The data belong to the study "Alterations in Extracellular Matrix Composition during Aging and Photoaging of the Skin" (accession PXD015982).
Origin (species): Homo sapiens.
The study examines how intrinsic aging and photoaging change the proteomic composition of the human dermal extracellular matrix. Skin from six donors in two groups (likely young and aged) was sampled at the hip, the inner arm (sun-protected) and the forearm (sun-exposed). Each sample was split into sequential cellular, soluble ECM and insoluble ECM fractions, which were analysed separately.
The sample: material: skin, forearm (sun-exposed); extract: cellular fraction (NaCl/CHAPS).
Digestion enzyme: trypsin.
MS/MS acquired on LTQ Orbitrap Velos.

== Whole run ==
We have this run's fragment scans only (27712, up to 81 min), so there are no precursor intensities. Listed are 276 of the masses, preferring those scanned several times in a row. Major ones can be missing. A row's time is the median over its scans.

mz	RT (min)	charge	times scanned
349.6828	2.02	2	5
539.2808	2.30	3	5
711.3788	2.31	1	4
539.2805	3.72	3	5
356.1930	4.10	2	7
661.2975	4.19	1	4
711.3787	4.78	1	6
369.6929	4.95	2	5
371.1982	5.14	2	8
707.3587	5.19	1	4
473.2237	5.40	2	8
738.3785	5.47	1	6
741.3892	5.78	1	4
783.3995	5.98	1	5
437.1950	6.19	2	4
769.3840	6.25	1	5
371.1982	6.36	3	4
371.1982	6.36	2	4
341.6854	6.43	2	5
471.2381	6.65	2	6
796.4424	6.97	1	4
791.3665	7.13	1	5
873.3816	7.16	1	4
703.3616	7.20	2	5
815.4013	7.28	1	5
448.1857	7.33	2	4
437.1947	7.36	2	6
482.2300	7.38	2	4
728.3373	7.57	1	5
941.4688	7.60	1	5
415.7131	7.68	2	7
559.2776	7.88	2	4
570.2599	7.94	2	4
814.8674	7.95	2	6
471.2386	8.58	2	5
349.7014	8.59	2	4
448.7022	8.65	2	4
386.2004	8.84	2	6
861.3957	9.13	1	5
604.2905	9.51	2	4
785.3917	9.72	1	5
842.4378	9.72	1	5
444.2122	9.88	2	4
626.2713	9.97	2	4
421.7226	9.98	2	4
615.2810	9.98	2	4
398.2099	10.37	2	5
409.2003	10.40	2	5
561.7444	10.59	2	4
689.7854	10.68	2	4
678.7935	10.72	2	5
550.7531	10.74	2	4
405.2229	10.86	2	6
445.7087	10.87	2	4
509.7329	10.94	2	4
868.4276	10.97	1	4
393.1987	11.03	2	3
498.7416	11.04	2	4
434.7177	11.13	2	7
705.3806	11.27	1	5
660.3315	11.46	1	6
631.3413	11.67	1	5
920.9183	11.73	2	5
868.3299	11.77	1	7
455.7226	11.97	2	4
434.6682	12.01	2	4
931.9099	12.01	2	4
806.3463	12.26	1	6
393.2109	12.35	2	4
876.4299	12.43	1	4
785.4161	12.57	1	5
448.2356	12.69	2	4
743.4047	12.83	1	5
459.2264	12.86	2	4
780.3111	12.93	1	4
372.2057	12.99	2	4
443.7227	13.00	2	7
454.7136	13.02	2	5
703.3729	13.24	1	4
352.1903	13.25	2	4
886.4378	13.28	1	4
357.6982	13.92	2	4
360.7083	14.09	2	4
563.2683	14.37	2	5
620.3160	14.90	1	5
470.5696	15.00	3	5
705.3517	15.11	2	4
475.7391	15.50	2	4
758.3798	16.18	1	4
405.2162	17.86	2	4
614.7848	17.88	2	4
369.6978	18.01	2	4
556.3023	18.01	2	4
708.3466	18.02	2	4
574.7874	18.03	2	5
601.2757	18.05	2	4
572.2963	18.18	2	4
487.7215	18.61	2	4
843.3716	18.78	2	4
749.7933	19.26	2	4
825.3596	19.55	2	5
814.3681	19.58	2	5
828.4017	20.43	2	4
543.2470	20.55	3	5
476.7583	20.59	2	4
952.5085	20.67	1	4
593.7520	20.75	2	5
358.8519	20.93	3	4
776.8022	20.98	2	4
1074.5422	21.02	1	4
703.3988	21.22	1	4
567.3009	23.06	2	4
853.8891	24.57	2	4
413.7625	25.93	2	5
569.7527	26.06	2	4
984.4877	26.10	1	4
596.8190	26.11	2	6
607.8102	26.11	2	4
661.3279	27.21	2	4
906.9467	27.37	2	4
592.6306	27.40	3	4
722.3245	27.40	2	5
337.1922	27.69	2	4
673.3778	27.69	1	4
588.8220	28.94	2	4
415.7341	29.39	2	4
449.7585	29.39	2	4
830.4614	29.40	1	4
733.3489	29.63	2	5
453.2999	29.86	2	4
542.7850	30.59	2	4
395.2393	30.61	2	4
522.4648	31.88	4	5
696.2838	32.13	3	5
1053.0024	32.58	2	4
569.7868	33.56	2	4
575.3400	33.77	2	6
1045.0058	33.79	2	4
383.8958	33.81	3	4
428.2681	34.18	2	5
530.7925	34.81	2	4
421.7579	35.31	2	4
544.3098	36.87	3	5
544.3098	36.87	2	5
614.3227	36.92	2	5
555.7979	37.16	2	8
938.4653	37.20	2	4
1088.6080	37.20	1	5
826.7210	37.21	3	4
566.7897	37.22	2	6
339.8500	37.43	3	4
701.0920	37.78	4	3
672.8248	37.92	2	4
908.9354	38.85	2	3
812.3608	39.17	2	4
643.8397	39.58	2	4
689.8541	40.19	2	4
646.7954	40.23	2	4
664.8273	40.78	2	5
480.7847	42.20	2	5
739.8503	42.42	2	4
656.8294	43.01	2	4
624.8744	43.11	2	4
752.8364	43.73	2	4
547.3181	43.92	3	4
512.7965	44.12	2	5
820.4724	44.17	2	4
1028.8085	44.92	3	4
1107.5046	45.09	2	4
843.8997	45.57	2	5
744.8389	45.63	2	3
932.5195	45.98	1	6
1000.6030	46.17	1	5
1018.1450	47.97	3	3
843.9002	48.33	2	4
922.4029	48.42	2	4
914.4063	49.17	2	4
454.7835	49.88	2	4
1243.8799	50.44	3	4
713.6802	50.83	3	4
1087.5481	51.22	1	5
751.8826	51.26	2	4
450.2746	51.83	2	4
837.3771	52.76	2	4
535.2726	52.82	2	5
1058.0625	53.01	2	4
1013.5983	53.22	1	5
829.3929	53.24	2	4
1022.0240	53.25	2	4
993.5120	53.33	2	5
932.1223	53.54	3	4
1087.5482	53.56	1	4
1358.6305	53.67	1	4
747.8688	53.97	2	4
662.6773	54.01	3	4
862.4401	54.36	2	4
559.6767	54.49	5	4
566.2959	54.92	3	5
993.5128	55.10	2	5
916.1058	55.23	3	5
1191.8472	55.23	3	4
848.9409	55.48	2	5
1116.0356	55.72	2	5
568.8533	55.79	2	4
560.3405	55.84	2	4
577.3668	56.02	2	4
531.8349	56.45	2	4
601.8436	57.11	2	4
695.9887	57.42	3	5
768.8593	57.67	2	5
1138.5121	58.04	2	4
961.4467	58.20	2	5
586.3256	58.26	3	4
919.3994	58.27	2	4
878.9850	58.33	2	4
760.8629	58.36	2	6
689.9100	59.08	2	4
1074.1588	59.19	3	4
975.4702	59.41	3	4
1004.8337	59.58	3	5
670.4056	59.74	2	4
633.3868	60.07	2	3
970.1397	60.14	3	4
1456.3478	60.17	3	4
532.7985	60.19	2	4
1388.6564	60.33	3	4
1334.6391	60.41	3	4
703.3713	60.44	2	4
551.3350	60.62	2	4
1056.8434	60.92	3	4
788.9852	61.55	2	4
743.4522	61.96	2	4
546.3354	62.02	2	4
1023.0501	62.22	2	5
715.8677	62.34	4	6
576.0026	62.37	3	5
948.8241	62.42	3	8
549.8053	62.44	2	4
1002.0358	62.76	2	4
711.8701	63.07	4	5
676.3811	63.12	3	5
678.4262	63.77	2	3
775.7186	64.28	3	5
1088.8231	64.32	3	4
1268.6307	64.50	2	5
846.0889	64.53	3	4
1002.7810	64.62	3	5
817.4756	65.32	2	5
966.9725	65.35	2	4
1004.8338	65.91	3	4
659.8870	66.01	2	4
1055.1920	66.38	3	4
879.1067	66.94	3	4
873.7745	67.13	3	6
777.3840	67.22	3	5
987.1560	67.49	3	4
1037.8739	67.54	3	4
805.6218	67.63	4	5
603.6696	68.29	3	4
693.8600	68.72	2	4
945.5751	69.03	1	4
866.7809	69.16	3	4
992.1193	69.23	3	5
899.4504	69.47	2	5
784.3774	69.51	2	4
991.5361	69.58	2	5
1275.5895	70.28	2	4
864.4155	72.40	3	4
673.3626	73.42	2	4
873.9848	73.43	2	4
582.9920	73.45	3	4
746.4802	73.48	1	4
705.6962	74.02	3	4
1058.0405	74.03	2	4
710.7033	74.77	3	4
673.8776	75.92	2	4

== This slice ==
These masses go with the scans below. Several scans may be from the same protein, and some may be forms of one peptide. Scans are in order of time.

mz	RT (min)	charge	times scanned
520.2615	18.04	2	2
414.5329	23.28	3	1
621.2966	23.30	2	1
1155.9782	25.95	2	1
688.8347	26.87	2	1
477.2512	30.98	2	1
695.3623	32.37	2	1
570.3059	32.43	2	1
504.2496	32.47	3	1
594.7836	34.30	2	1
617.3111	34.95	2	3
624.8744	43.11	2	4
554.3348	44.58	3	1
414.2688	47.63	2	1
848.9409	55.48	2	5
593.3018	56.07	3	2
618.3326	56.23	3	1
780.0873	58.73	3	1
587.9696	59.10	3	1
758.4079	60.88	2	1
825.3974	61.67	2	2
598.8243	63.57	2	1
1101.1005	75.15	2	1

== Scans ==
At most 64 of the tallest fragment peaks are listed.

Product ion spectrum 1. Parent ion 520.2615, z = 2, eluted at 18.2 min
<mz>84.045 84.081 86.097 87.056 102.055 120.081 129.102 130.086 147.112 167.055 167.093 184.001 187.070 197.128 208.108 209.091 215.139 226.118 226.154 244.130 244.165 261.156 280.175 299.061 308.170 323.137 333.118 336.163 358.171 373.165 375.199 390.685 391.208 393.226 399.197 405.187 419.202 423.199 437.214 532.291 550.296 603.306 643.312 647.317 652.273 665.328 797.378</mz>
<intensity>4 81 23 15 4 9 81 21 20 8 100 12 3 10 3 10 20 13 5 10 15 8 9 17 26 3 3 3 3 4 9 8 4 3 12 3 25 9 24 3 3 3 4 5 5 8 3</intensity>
Identified fragments: 147.112 = y1 +K; 261.156 = y2 +N; 375.199 = y3 +N; 603.306 = y5 +LD; 797.378 = y6 +H(+57.02); 399.197 = y6^2+; 437.214 = b3 +ELH(+57.02); 550.296 = b4 +L; 665.328 = b5 +D; 129.102 = y1-18; 130.086 = y1-17; 244.130 = y2-17; 358.171 = y3-17; 390.685 = y6-17^2+; 419.202 = b3-18; 532.291 = b4-18; 647.317 = b5-18; 102.055 = a1; 215.139 = a2; 423.199 = internal H(+57.02)LD; 84.045 = imm(E-18); 84.081 = imm(K-17); 86.097 = imm(L/I); 87.056 = imm(N)
Best candidate: ELH(+57.02)LDNNK 0.75 or something else 0.25
Source protein: Decorin (DCN, P07585) (or a close relative), if the peptide is right

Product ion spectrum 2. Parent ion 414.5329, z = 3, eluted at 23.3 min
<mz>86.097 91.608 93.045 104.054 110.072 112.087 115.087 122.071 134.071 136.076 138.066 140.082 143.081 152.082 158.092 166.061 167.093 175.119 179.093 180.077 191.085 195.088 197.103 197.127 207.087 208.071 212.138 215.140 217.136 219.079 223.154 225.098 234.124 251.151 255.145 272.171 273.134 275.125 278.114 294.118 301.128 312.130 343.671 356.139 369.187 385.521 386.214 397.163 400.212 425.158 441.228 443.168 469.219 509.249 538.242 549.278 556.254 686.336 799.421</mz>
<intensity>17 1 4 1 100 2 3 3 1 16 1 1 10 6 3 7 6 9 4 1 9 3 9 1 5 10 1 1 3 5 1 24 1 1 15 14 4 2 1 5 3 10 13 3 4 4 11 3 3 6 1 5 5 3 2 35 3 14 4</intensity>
Identified fragments: 175.119 = y1 +R; 272.171 = y2 +P; 386.214 = y3 +N; 549.278 = y4 +Y; 686.336 = y5 +H; 343.671 = y5^2+; 799.421 = y6 +I; 400.212 = y6^2+; 509.249 = y8^2+ +SM; 385.521 = y9^3+ +H; 225.098 = b2 +SH; 312.130 = b3 +S; 443.168 = b4 +M; 556.254 = b5 +I; 158.092 = y1-17; 255.145 = y2-17; 369.187 = y3-17; 207.087 = b2-18; 294.118 = b3-18; 425.158 = b4-18; 538.242 = b5-18; 197.103 = a2; 191.085 = internal SM-28; 219.079 = internal SM; 223.154 = internal IH-28; 251.151 = internal IH; 273.134 = internal HY-28; 278.114 = internal YN; 301.128 = internal HY; 356.139 = internal HSM; 469.219 = internal HSMI; 86.097 = imm(L/I); 104.054 = imm(M); 110.072 = imm(H); 112.087 = imm(R-17); 136.076 = imm(Y)
Best candidate: SHSMIHYNPR 0.99
Source protein: Olfactomedin-like protein 1 (OLFML1, Q6UWY5)

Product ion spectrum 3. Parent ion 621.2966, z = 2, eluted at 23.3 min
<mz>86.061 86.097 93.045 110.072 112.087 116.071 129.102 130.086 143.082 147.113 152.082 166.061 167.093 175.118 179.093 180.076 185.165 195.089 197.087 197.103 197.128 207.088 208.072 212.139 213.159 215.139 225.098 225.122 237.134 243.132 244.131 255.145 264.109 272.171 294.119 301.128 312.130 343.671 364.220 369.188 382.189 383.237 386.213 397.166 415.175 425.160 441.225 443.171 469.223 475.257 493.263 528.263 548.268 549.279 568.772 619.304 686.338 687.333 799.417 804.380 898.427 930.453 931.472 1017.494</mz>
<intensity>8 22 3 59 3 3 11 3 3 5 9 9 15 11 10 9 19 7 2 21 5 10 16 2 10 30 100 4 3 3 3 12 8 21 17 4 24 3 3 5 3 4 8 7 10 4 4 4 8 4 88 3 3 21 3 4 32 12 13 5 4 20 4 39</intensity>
The same neutral mass as scan 2, in a different charge state and at about the same time. Recurring here: scan 2's b4, y1, y2, y3, y4, y5, y5^2+ and y6.
Identified fragments: 175.118 = y1 +R; 272.171 = y2 +P; 386.213 = y3 +N; 549.279 = y4 +Y; 686.338 = y5 +H; 343.671 = y5^2+; 799.417 = y6 +I; 930.453 = y7 +M; 1017.494 = y8 +S; 225.098 = b2 +SH; 312.130 = b3 +S; 443.171 = b4 +M; 255.145 = y2-17; 369.188 = y3-17; 568.772 = y9-18^2+; 207.088 = b2-18; 294.119 = b3-18; 425.160 = b4-18; 197.103 = a2; 415.175 = a4; 301.128 = internal HY; 382.189 = internal MIH; 469.223 = internal HSMI; 86.097 = imm(L/I); 110.072 = imm(H); 112.087 = imm(R-17)
Best candidate: SHSMIHYNPR 0.99
Source protein: Olfactomedin-like protein 1 (OLFML1, Q6UWY5)

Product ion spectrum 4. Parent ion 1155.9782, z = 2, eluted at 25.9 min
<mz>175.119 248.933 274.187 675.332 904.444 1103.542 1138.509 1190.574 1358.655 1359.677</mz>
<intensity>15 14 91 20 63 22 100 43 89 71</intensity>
Identified fragments: 175.119 = y1 +R; 274.187 = y2 +V; 904.444 = y9; 1103.542 = y11 +AQ; 1190.574 = y12 +S; 1358.655 = y14 +PA
Best candidate: EQC(+57.02)TGGC(+57.02)C(+57.02)PASAQAGTGQTDVR 0.90
Source protein: Tenascin-X (TNXB, P22105)

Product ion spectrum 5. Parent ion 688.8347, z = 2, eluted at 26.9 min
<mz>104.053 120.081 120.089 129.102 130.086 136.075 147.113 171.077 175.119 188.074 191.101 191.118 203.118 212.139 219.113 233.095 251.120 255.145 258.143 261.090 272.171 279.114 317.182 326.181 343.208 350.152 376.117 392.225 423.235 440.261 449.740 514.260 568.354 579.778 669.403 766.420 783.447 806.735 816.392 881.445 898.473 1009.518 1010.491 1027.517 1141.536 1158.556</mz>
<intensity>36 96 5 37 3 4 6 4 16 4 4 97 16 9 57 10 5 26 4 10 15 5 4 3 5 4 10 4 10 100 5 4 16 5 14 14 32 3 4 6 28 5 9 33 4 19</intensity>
Identified fragments: 175.119 = y1 +R; 272.171 = y2 +P; 343.208 = y3 +A; 440.261 = y4 +P; 568.354 = y5 +K; 669.403 = y6 +T; 783.447 = y7 +N; 392.225 = y7^2+; 898.473 = y8 +D; 449.740 = y8^2+; 1027.517 = y9 +E; 514.260 = y9^2+; 1158.556 = y10 +M; 579.778 = y10^2+; 219.113 = b2 +AF; 350.152 = b3 +M; 255.145 = y2-17; 326.181 = y3-17; 423.235 = y4-17; 766.420 = y7-17; 881.445 = y8-17; 1010.491 = y9-17; 1141.536 = y10-17; 191.118 = a2; 233.095 = internal ME-28; 251.120 = internal FM-28; 261.090 = internal ME; 279.114 = internal FM; 376.117 = internal MED; 104.053 = imm(M); 120.081 = imm(F)
Best candidate: AFMEDNTKPAPR 0.99
Source protein: Olfactomedin-like protein 1 (OLFML1, Q6UWY5)

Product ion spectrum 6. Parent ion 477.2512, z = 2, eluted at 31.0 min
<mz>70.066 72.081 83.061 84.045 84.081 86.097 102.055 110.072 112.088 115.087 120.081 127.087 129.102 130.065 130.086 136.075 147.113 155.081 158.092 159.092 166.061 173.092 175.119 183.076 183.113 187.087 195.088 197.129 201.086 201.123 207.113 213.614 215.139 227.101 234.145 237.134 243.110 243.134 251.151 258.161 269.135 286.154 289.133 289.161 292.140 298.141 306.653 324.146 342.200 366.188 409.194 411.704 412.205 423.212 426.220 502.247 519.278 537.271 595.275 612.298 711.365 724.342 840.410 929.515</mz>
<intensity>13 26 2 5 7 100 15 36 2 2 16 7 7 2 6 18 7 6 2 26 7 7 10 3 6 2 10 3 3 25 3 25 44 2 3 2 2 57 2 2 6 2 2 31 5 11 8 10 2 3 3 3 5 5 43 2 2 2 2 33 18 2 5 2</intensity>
Identified fragments: 175.119 = y1 +R; 289.161 = y3 +GG; 426.220 = y4 +H; 213.614 = y4^2+; 612.298 = y5 +W; 306.653 = y5^2+; 711.365 = y6 +V; 840.410 = y7 +E; 243.134 = b2 +LE; 342.200 = b3 +V; 158.092 = y1-17; 409.194 = y4-17; 595.275 = y5-17; 298.141 = y5-17^2+; 411.704 = y7-18^2+; 215.139 = a2; 195.088 = internal HG; 258.161 = internal VW-28; 286.154 = internal VW; 324.146 = internal WH; 423.212 = internal VWH; 72.081 = imm(V); 84.045 = imm(E-18); 86.097 = imm(L/I); 102.055 = imm(E); 110.072 = imm(H); 112.088 = imm(R-17); 159.092 = imm(W)
Best candidate: LEVWHGGR 0.99
Source protein: Soluble scavenger receptor cysteine-rich domain-containing protein SSC5D (SSC5D, A1L4H1)

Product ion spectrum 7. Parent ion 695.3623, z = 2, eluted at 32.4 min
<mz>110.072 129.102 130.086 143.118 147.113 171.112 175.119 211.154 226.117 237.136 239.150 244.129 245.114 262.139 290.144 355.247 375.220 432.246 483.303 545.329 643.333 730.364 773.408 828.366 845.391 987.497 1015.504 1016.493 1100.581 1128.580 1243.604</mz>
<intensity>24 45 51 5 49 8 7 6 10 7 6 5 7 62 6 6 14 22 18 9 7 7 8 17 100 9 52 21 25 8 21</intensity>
Identified fragments: 147.113 = y1 +K; 262.139 = y2 +D; 375.220 = y3 +L; 432.246 = y4 +G; 545.329 = y5 +L; 355.247 = b3 +RVV; 483.303 = b4 +Q; 643.333 = b5 +C(+57.02); 730.364 = b6 +S; 845.391 = b7 +D; 1015.504 = b9 +LG; 1128.580 = b10 +L; 1243.604 = b11 +D; 129.102 = y1-18; 130.086 = y1-17; 244.129 = y2-18; 245.114 = y2-17; 239.150 = b2-17; 828.366 = b7-17; 987.497 = a9; 1100.581 = a10; 143.118 = internal LG-28; 171.112 = internal LG
Best candidate: RVVQC(+57.02)SDLGLDK 0.99
Source protein: Decorin (DCN, P07585)

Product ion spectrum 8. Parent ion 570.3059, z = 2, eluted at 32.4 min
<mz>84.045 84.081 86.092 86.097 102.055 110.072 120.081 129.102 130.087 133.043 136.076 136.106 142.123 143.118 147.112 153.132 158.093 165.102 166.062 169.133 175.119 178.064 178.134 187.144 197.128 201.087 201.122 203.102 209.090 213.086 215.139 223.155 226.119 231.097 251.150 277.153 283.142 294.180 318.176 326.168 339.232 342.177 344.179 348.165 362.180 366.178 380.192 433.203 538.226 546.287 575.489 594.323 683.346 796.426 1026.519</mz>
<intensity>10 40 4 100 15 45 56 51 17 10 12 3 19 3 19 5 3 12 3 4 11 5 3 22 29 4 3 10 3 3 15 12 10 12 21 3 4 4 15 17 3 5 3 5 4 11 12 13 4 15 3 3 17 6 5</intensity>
Identified fragments: 147.112 = y1 +K; 318.176 = y3 +GN; 433.203 = y4 +D; 546.287 = y5 +L; 683.346 = y6 +H; 342.177 = y6^2+; 796.426 = y7 +L; 1026.519 = y9 +TE; 215.139 = b2 +LT; 344.179 = b3 +E; 594.323 = b5 +LH; 129.102 = y1-18; 130.087 = y1-17; 197.128 = b2-18; 326.168 = b3-18; 187.144 = a2; 203.102 = internal TE-28; 213.086 = internal TE-18; 223.155 = internal LH-28; 231.097 = internal TE; 251.150 = internal LH; 362.180 = internal ELH-18; 366.178 = internal HLD; 380.192 = internal ELH; 84.045 = imm(E-18); 84.081 = imm(K-17); 86.097 = imm(L/I); 102.055 = imm(E); 110.072 = imm(H)
Best candidate: LTELHLDGNK 0.99
Source protein: Decorin (DCN, P07585)

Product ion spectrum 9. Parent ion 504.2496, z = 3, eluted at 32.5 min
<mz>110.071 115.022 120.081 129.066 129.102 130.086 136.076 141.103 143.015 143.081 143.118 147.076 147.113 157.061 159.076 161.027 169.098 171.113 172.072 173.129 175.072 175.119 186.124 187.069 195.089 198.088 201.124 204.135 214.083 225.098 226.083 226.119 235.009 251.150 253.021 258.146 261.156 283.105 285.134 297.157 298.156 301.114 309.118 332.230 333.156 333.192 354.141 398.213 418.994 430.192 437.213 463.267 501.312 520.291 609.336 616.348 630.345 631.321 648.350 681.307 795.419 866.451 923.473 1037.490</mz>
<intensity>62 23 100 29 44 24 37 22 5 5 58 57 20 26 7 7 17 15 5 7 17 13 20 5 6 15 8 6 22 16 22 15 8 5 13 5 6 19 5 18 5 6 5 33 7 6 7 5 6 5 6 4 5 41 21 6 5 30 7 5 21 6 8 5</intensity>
Identified fragments: 147.113 = y1 +K; 332.230 = y2 +K(+57.02); 463.267 = y3 +M; 520.291 = y4 +G; 648.350 = y5 +Q; 795.419 = y6 +F; 398.213 = y6^2+; 866.451 = y7 +A; 923.473 = y8 +G; 175.072 = b2 +SS; 129.102 = y1-18; 130.086 = y1-17; 631.321 = y5-17; 157.061 = b2-18; 214.083 = b3-18; 147.076 = a2; 258.146 = internal SGI; 283.105 = internal ENG-18; 301.114 = internal ENG; 333.156 = internal FQG; 120.081 = imm(F)
Best candidate: SSGIENGAFQGMK(+57.02)K 0.75 or something else 0.25
Source protein: Decorin (DCN, P07585), if the peptide is right

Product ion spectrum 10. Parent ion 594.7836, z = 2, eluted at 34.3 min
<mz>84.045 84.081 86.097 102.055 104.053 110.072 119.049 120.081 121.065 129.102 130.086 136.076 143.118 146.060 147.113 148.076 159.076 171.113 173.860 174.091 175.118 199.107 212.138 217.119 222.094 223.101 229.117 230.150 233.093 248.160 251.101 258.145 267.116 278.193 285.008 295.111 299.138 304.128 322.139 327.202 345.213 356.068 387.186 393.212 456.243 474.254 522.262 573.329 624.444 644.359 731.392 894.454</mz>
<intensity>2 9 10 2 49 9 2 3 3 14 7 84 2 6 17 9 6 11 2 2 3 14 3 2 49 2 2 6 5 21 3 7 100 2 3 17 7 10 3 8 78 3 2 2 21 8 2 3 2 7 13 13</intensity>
Identified fragments: 147.113 = y1 +K; 248.160 = y2 +T; 345.213 = y3 +P; 474.254 = y4 +E; 573.329 = y5 +V; 644.359 = y6 +A; 731.392 = y7 +S; 894.454 = y8 +Y; 295.111 = b2 +MY; 129.102 = y1-18; 130.086 = y1-17; 230.150 = y2-18; 327.202 = y3-18; 456.243 = y4-18; 267.116 = a2; 143.118 = internal AV-28; 159.076 = internal SA; 171.113 = internal AV; 199.107 = internal PT; 229.117 = internal VE; 233.093 = internal YS-18; 251.101 = internal YS; 258.145 = internal SAV; 304.128 = internal YSA-18; 322.139 = internal YSA; 387.186 = internal SAVE; 84.045 = imm(E-18); 84.081 = imm(K-17); 102.055 = imm(E); 104.053 = imm(M); 136.076 = imm(Y)
Best candidate: MYYSAVEPTK 0.99
Source protein: Ceruloplasmin (CP, P00450)

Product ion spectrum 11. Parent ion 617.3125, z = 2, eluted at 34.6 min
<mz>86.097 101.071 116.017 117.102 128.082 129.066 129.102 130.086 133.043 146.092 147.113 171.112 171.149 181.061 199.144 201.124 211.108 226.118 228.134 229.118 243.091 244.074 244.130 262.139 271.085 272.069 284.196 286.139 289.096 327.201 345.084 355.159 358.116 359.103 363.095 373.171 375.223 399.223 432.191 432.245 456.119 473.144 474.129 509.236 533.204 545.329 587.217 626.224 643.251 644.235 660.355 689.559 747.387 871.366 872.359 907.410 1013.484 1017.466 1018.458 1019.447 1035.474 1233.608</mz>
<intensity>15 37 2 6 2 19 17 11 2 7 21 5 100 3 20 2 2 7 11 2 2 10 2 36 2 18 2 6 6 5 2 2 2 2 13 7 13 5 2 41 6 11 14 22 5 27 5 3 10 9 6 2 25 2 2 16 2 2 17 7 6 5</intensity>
Relative to scan 7, this peptide measures about 156.10 Da lighter. Recurring here: that scan's y1, y2, y3, y4 and y5. Moved by the same mass: that scan's b3 to 199.144 (b2 here), b4 to 327.201 (b3 here).
Identified fragments: 147.113 = y1 +K; 262.139 = y2 +D; 375.223 = y3 +L; 432.245 = y4 +G; 545.329 = y5 +L; 660.355 = y6 +D; 747.387 = y7 +S; 907.410 = y8 +C(+57.02); 1035.474 = y9 +Q; 199.144 = b2 +VV; 327.201 = b3 +Q; 129.102 = y1-18; 130.086 = y1-17; 244.130 = y2-18; 1017.466 = y9-18; 1018.458 = y9-17; 509.236 = y9-18^2+; 171.149 = a2; 1233.608 = prec; 171.112 = internal LG; 201.124 = internal DL-28; 228.134 = internal VQ; 229.118 = internal DL; 284.196 = internal LGL; 286.139 = internal DLG; 289.096 = internal QC(+57.02); 345.084 = internal C(+57.02)SD-18; 363.095 = internal C(+57.02)SD; 373.171 = internal SDLG; 399.223 = internal DLGL; 86.097 = imm(L/I); 101.071 = imm(Q); 133.043 = imm(C(cam))
Best candidate: VVQC(+57.02)SDLGLDK 0.99
Source protein: Decorin (DCN, P07585)

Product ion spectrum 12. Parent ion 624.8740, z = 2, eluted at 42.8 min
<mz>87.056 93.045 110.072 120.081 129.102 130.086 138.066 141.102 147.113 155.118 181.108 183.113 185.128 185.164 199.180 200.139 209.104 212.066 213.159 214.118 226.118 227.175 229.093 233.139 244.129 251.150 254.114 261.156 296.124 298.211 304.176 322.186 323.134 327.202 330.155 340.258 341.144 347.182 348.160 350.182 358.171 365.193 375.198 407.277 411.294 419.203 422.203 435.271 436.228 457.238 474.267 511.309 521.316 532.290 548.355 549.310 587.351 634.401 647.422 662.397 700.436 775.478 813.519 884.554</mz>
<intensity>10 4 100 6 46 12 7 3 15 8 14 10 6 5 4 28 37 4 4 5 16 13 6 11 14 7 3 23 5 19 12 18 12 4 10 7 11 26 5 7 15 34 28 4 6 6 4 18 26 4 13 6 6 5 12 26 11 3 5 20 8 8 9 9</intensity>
Identified fragments: 147.113 = y1 +K; 261.156 = y2 +N; 375.198 = y3 +N; 474.267 = y4 +V; 587.351 = y5 +L; 700.436 = y6 +I; 813.519 = y7 +L; 884.554 = y8 +A; 511.309 = y9^2+ +H; 365.193 = b3 +NLH; 436.228 = b4 +A; 549.310 = b5 +L; 662.397 = b6 +I; 775.478 = b7 +L; 129.102 = y1-18; 130.086 = y1-17; 244.129 = y2-17; 358.171 = y3-17; 457.238 = y4-17; 347.182 = b3-18; 419.203 = b4-17; 532.290 = b5-17; 87.056 = a1; 200.139 = a2; 521.316 = a5; 634.401 = a6; 181.108 = internal HA-28; 185.128 = internal AL; 185.164 = internal LV-28; 199.180 = internal LI-28; 209.104 = internal HA; 213.159 = internal LV; 214.118 = internal VN; 227.175 = internal LI; 229.093 = internal NN; 251.150 = internal LH; 298.211 = internal ALI; 322.186 = internal LHA; 327.202 = internal LVN; 340.258 = internal LIL; 411.294 = internal ALIL; 435.271 = internal LHAL; 110.072 = imm(H)
Best candidate: NLHALILVNNK 0.99
Source protein: Decorin (DCN, P07585)

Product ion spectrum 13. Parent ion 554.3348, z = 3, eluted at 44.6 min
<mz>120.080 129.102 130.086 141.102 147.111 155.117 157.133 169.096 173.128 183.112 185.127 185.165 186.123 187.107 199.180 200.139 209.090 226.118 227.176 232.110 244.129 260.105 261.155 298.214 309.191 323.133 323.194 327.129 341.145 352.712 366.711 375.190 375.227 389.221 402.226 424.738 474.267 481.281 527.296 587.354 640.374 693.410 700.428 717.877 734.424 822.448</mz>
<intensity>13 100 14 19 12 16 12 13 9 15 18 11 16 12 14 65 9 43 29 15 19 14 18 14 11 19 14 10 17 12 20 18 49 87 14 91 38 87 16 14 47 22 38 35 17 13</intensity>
Against scan 12, this peptide measures about 412.25 Da heavier. Recurring here: scan 12's y1, y2, y4, y5 and y6.
Identified fragments: 147.111 = y1 +K; 261.155 = y2 +N; 474.267 = y4 +VN; 587.354 = y5 +L; 700.428 = y6 +I; 527.296 = b4; 640.374 = b5 +L; 389.221 = b6^2+ +H; 424.738 = b7^2+ +A; 481.281 = b8^2+ +L; 129.102 = y1-18; 130.086 = y1-17; 244.129 = y2-17; 200.139 = a2; 157.133 = internal AL-28; 185.127 = internal AL; 199.180 = internal LI-28; 227.176 = internal LI; 298.214 = internal ALI
Best candidate: NLK(+57.02)NLHALILVNNK 0.55 or (+57.02)-NLKNLHALILVNNK 0.20 or something else 0.25
The site of the modification is ambiguous.
Source protein: Decorin (DCN, P07585), if the peptide is right

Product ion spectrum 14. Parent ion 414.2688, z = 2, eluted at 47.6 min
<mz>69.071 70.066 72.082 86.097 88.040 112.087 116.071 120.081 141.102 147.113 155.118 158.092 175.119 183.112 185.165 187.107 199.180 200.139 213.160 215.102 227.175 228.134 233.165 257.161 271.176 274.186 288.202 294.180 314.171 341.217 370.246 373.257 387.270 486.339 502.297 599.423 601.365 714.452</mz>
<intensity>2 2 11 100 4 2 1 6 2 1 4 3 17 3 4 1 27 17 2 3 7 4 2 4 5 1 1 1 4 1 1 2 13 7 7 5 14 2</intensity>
Identified fragments: 175.119 = y1 +R; 288.202 = y2 +I; 387.270 = y3 +V; 502.297 = y4 +D; 601.365 = y5 +V; 714.452 = y6 +I; 227.175 = b2 +LI; 158.092 = y1-17; 271.176 = y2-17; 370.246 = y3-17; 199.180 = a2; 185.165 = internal IV-28; 187.107 = internal VD-28; 213.160 = internal IV; 215.102 = internal VD; 314.171 = internal VDV; 72.082 = imm(V); 86.097 = imm(L/I); 88.040 = imm(D); 112.087 = imm(R-17)
Best candidate: LIVDVIR 0.90
Source protein: Ras GTPase-activating-like protein IQGAP1 (IQGAP1, P46940)

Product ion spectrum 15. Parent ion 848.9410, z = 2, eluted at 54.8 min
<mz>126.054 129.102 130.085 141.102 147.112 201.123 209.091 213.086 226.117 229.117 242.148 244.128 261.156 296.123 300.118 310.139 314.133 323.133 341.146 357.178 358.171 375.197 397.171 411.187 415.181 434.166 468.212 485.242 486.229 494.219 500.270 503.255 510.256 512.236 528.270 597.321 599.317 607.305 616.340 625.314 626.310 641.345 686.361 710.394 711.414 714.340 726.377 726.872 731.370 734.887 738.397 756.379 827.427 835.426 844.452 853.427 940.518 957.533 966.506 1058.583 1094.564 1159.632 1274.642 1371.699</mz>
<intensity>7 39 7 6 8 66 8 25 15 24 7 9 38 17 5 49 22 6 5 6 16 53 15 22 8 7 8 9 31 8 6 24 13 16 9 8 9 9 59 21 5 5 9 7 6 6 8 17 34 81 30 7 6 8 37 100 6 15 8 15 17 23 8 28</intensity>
Identified fragments: 147.112 = y1 +K; 261.156 = y2 +N; 375.197 = y3 +N; 503.255 = y4 +Q; 616.340 = y5 +L; 731.370 = y6 +D; 844.452 = y7 +L; 957.533 = y8 +L; 1058.583 = y9 +T; 1159.632 = y10 +T; 1274.642 = y11 +D; 1371.699 = y12 +P; 686.361 = y12^2+; 734.887 = y13^2+ +P; 229.117 = b2 +DL; 853.427 = b8; 966.506 = b9 +L; 129.102 = y1-18; 130.085 = y1-17; 244.128 = y2-17; 358.171 = y3-17; 485.242 = y4-18; 486.229 = y4-17; 599.317 = y5-17; 714.340 = y6-17; 827.427 = y7-17; 940.518 = y8-17; 726.377 = y13-17^2+; 835.426 = b8-18; 201.123 = a2; 213.086 = internal PD; 242.148 = internal LQ; 296.123 = internal PDT-18; 310.139 = internal PPD; 314.133 = internal PDT; 357.178 = internal DLQ; 411.187 = internal PPDT; 415.181 = internal PDTT; 512.236 = internal PPDTT; 625.314 = internal PPDTTL; 641.345 = internal PDTTLL
Best candidate: DLPPDTTLLDLQNNK 0.99
Source protein: Decorin (DCN, P07585)

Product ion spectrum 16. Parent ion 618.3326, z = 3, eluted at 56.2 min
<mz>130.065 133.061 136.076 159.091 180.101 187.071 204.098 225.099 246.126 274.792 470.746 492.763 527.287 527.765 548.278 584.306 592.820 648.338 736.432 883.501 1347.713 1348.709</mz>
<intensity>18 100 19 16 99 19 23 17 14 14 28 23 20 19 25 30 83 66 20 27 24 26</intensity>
Identified fragments: 133.061 = y1 +N; 204.098 = y2 +A; 470.746 = b7^2+; 527.287 = b8^2+ +I; 584.306 = b9^2+ +N; 648.338 = b10^2+ +Q; 187.071 = y2-17; 225.099 = internal SH; 136.076 = imm(Y); 159.091 = imm(W)
Best candidate: ISHYRPWINQILQAN 0.90
Source protein: Chymase (CMA1, P23946)

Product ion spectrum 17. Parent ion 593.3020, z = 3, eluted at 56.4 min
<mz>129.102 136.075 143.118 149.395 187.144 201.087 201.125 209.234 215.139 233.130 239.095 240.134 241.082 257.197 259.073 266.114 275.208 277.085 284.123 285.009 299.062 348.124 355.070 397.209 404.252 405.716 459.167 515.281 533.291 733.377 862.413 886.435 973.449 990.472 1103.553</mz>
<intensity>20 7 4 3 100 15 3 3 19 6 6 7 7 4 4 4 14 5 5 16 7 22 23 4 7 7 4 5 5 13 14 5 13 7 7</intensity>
Identified fragments: 275.208 = y2 +KK; 404.252 = y3 +E; 533.291 = y4 +E; 733.377 = y6 +AE; 862.413 = y7 +E; 990.472 = y8 +Q; 1103.553 = y9 +L; 215.139 = b2 +TL; 129.102 = y1-18; 257.197 = y2-18; 515.281 = y4-18; 973.449 = y8-17; 397.209 = b4-18; 187.144 = a2; 201.087 = internal AE; 259.073 = internal EM(+15.99)-18; 277.085 = internal EM(+15.99); 348.124 = internal AEM(+15.99)
Best candidate: TLAEM(+15.99)LLQEAEEEKK 0.99
Source protein: Olfactomedin-like protein 1 (OLFML1, Q6UWY5)

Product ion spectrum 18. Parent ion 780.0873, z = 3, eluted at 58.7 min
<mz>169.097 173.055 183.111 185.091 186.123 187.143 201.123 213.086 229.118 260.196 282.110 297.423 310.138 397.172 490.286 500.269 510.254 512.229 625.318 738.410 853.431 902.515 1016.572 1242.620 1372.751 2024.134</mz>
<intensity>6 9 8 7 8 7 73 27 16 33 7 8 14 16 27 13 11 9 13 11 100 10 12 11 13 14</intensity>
Identified fragments: 260.196 = y2 +IK; 490.286 = y4 +TE; 1016.572 = y8; 1372.751 = y11 +DLQ; 229.118 = b2 +DL; 853.431 = b8; 500.269 = y8-17^2+; 201.123 = a2; 185.091 = internal PD-28; 213.086 = internal PD; 310.138 = internal PPD; 625.318 = internal PPDTTL
Best candidate: DLPPDTTLLDLQNNK(+57.02)ITEIK 0.35 or something else 0.65
Source protein: Decorin (DCN, P07585), if the peptide is right

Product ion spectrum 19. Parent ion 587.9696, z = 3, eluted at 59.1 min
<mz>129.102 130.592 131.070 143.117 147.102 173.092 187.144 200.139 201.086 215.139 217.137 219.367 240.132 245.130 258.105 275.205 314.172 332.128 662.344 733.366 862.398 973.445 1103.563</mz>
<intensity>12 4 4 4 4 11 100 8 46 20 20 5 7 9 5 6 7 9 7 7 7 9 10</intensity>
Relative to scan 17, this peptide measures about 16.00 Da lighter. The peaks in common include scan 17's b2, y2, y6 and y9.
Identified fragments: 275.205 = y2 +KK; 662.344 = y5 +EEE; 733.366 = y6 +A; 1103.563 = y9 +LQE; 215.139 = b2 +TL; 129.102 = y1-18; 973.445 = y8-17; 187.144 = a2; 173.092 = internal AE-28; 201.086 = internal AE; 217.137 = internal ML-28; 245.130 = internal ML; 314.172 = internal LAE; 332.128 = internal AEM
Best candidate: TLAEMLLQEAEEEKK 0.90
Source protein: Olfactomedin-like protein 1 (OLFML1, Q6UWY5)

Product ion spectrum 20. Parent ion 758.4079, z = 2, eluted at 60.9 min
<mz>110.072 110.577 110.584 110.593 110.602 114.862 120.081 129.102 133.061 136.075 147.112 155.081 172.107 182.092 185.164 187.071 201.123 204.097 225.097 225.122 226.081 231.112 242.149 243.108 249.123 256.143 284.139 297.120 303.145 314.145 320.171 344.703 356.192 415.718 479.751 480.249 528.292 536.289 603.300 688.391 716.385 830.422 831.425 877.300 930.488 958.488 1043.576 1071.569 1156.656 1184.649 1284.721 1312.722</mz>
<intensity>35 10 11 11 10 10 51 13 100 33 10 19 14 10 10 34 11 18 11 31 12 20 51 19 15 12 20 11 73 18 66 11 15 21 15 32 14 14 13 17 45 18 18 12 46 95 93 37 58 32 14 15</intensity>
Against scan 16, the neutral mass is about 337.17 Da lighter. Recurring here: scan 16's y1 and y2. Shifted by that mass, divided by the ion's charge: that scan's b9^2+ to 415.718 (b6^2+ here), b10^2+ to 479.751 (b7^2+ here).
Identified fragments: 133.061 = y1 +N; 204.097 = y2 +A; 320.171 = b2 +YR; 603.300 = b4 +PW; 716.385 = b5 +I; 830.422 = b6 +N; 415.718 = b6^2+; 958.488 = b7 +Q; 479.751 = b7^2+; 1071.569 = b8 +I; 536.289 = b8^2+; 1184.649 = b9 +L; 1312.722 = b10 +Q; 187.071 = y2-17; 314.145 = y3-18; 303.145 = b2-17; 688.391 = a5; 930.488 = a7; 1043.576 = a8; 1156.656 = a9; 1284.721 = a10; 242.149 = internal QI; 243.108 = internal NQ; 256.143 = internal PW-28; 284.139 = internal PW; 356.192 = internal INQ; 136.075 = imm(Y); 831.425 = b6 M+1
Best candidate: YRPWINQILQAN 0.99
Source protein: Chymase (CMA1, P23946)

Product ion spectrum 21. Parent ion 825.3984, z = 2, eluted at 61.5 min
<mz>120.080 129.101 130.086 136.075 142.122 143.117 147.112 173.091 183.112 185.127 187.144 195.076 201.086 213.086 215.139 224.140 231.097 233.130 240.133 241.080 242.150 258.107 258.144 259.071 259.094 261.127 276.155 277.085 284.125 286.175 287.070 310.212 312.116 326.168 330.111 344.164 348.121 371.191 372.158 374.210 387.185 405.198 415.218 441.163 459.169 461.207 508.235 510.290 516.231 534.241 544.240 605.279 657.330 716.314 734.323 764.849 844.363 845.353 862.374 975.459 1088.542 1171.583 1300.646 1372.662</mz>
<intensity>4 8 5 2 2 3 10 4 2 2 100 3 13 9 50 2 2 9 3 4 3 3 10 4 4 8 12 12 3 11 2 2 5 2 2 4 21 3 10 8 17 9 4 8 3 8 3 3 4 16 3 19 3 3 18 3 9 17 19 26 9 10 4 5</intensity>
Relative to scan 17, the neutral mass is about 128.10 Da lighter. Recurring here: scan 17's b2. Shifted by that mass: scan 17's y3 to 276.155 (y2 here), y4 to 405.198 (y3 here), y6 to 605.279 (y5 here), y7 to 734.323 (y6 here), y8 to 862.374 (y7 here).
Identified fragments: 147.112 = y1 +K; 276.155 = y2 +E; 405.198 = y3 +E; 534.241 = y4 +E; 605.279 = y5 +A; 734.323 = y6 +E; 862.374 = y7 +Q; 975.459 = y8 +L; 1088.542 = y9 +L; 215.139 = b2 +TL; 286.175 = b3 +A; 415.218 = b4 +E; 129.101 = y1-18; 130.086 = y1-17; 258.144 = y2-18; 387.185 = y3-18; 516.231 = y4-18; 716.314 = y6-18; 844.363 = y7-18; 845.353 = y7-17; 1171.583 = y10-64; 544.240 = b5-18; 657.330 = b6-18; 187.144 = a2; 173.091 = internal AE-28; 185.127 = internal LA; 201.086 = internal AE; 231.097 = internal EE-28; 233.130 = internal M(+15.99)L-28; 241.080 = internal EE-18; 242.150 = internal LQ; 258.107 = internal QE; 259.094 = internal EE; 261.127 = internal M(+15.99)L; 277.085 = internal EM(+15.99); 330.111 = internal AEM(+15.99)-18; 348.121 = internal AEM(+15.99); 371.191 = internal LQE; 374.210 = internal M(+15.99)LL; 459.169 = internal EAEE; 461.207 = internal LAEM(+15.99)
Best candidate: TLAEM(+15.99)LLQEAEEEK 0.99
Source protein: Olfactomedin-like protein 1 (OLFML1, Q6UWY5)

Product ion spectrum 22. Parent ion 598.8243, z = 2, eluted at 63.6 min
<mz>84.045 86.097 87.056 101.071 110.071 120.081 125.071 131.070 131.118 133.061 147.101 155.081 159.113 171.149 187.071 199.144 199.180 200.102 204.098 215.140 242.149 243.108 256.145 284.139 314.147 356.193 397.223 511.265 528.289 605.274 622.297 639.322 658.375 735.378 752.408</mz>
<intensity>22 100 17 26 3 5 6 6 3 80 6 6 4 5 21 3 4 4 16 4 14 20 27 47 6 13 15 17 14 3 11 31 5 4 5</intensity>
Compared with scan 20, this peptide measures about 319.17 Da lighter. The peaks in common include scan 20's y1 and y2. Moved by the same mass: that scan's b4 to 284.139 (b2 here), b5 to 397.223 (b3 here), b6 to 511.265 (b4 here), b7 to 639.322 (b5 here), b8 to 752.408 (b6 here).
Identified fragments: 133.061 = y1 +N; 204.098 = y2 +A; 284.139 = b2 +PW; 397.223 = b3 +I; 511.265 = b4 +N; 639.322 = b5 +Q; 752.408 = b6 +I; 187.071 = y2-17; 314.147 = y3-18; 622.297 = b5-17; 735.378 = b6-17; 256.145 = a2; 200.102 = internal QA; 242.149 = internal QI; 243.108 = internal NQ; 356.193 = internal INQ; 84.045 = imm(Q-17); 86.097 = imm(L/I); 87.056 = imm(N); 101.071 = imm(Q)
Best candidate: PWINQILQAN 0.99
Source protein: Chymase (CMA1, P23946)

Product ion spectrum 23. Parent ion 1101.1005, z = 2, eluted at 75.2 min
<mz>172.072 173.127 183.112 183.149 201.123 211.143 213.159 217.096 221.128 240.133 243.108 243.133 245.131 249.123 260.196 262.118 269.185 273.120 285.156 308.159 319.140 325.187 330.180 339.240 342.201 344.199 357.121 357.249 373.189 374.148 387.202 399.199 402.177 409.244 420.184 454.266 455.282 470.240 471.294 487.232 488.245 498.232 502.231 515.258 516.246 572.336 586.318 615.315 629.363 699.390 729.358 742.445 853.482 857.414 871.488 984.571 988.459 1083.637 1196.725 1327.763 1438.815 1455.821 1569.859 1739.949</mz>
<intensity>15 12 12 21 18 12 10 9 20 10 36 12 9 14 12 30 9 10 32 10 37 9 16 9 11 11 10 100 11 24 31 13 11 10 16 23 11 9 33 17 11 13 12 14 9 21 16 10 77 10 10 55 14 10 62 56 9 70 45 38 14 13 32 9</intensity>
Identified fragments: 260.196 = y2 +LK; 357.249 = y3 +P; 471.294 = y4 +N; 572.336 = y5 +T; 629.363 = y6 +G; 742.445 = y7 +L; 871.488 = y8 +E; 984.571 = y9 +I; 1083.637 = y10 +V; 1196.725 = y11 +I; 1327.763 = y12 +M; 1455.821 = y13 +Q; 1569.859 = y14 +N; 201.123 = b2 +VT; 339.240 = y3-18; 454.266 = y4-17; 853.482 = y8-18; 183.112 = b2-18; 330.180 = b3-18; 502.231 = b5-17; 615.315 = b6-17; 729.358 = b7-17; 857.414 = b8-17; 988.459 = b9-17; 173.127 = a2; 172.072 = internal NG; 183.149 = internal PL-28; 211.143 = internal PL; 213.159 = internal IV; 221.128 = internal TF-28; 243.108 = internal NQ; 243.133 = internal IE; 245.131 = internal MI; 249.123 = internal TF; 262.118 = internal FN; 273.120 = internal GTN; 285.156 = internal NGL; 319.140 = internal FNG; 325.187 = internal NPL; 342.201 = internal VIE; 344.199 = internal MIV; 373.189 = internal QMI; 374.148 = internal NQM; 399.199 = internal NGLN; 420.184 = internal TFNG; 455.282 = internal IVIE; 487.232 = internal LNQM
Best candidate: VTFNGLNQMIVIELGTNPLK 0.99
Source protein: Decorin (DCN, P07585)

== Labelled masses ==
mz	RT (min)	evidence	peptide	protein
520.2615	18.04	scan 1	ELH(+57.02)LDNNK (uncertain)	DCN (or a close relative), if the peptide is right
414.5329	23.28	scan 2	SHSMIHYNPR	OLFML1
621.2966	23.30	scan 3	SHSMIHYNPR	OLFML1
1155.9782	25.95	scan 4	EQC(+57.02)TGGC(+57.02)C(+57.02)PASAQAGTGQTDVR	TNXB
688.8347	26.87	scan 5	AFMEDNTKPAPR	OLFML1
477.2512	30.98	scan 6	LEVWHGGR	SSC5D
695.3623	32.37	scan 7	RVVQC(+57.02)SDLGLDK	DCN
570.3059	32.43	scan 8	LTELHLDGNK	DCN
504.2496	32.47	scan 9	SSGIENGAFQGMK(+57.02)K (uncertain)	DCN, if the peptide is right
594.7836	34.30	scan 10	MYYSAVEPTK	CP
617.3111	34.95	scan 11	VVQC(+57.02)SDLGLDK	DCN
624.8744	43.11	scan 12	NLHALILVNNK	DCN
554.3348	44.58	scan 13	NLK(+57.02)NLHALILVNNK (uncertain)	DCN, if the peptide is right
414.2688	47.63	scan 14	LIVDVIR	IQGAP1
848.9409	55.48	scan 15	DLPPDTTLLDLQNNK	DCN
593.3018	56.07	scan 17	TLAEM(+15.99)LLQEAEEEKK	OLFML1
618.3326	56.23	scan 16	ISHYRPWINQILQAN	CMA1
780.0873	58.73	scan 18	DLPPDTTLLDLQNNK(+57.02)ITEIK (only a guess)	DCN, if the peptide is right
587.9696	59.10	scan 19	TLAEMLLQEAEEEKK	OLFML1
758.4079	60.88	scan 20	YRPWINQILQAN	CMA1
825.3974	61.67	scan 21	TLAEM(+15.99)LLQEAEEEK	OLFML1
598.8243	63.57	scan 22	PWINQILQAN	CMA1
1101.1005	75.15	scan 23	VTFNGLNQMIVIELGTNPLK	DCN

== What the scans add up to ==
- Scans 2, 3, 5, 17, 19 and 21: 4 peptides of Olfactomedin-like protein 1 (OLFML1, Q6UWY5). These scans cover residues 118-132, 194-205 and 367-376 of its 402 residues.
- Scans 7, 8, 11, 12, 15 and 23: 6 peptides of Decorin (DCN, P07585). These scans cover residues 63-74, 78-92, 106-116, 168-187 and 223-232 of its 359 residues. Scans 1, 9, 13 and 18 may belong here too.
- Scans 16, 20 and 22: 3 peptides of Chymase (CMA1, P23946). These scans cover residues 233-247 of its 247 residues.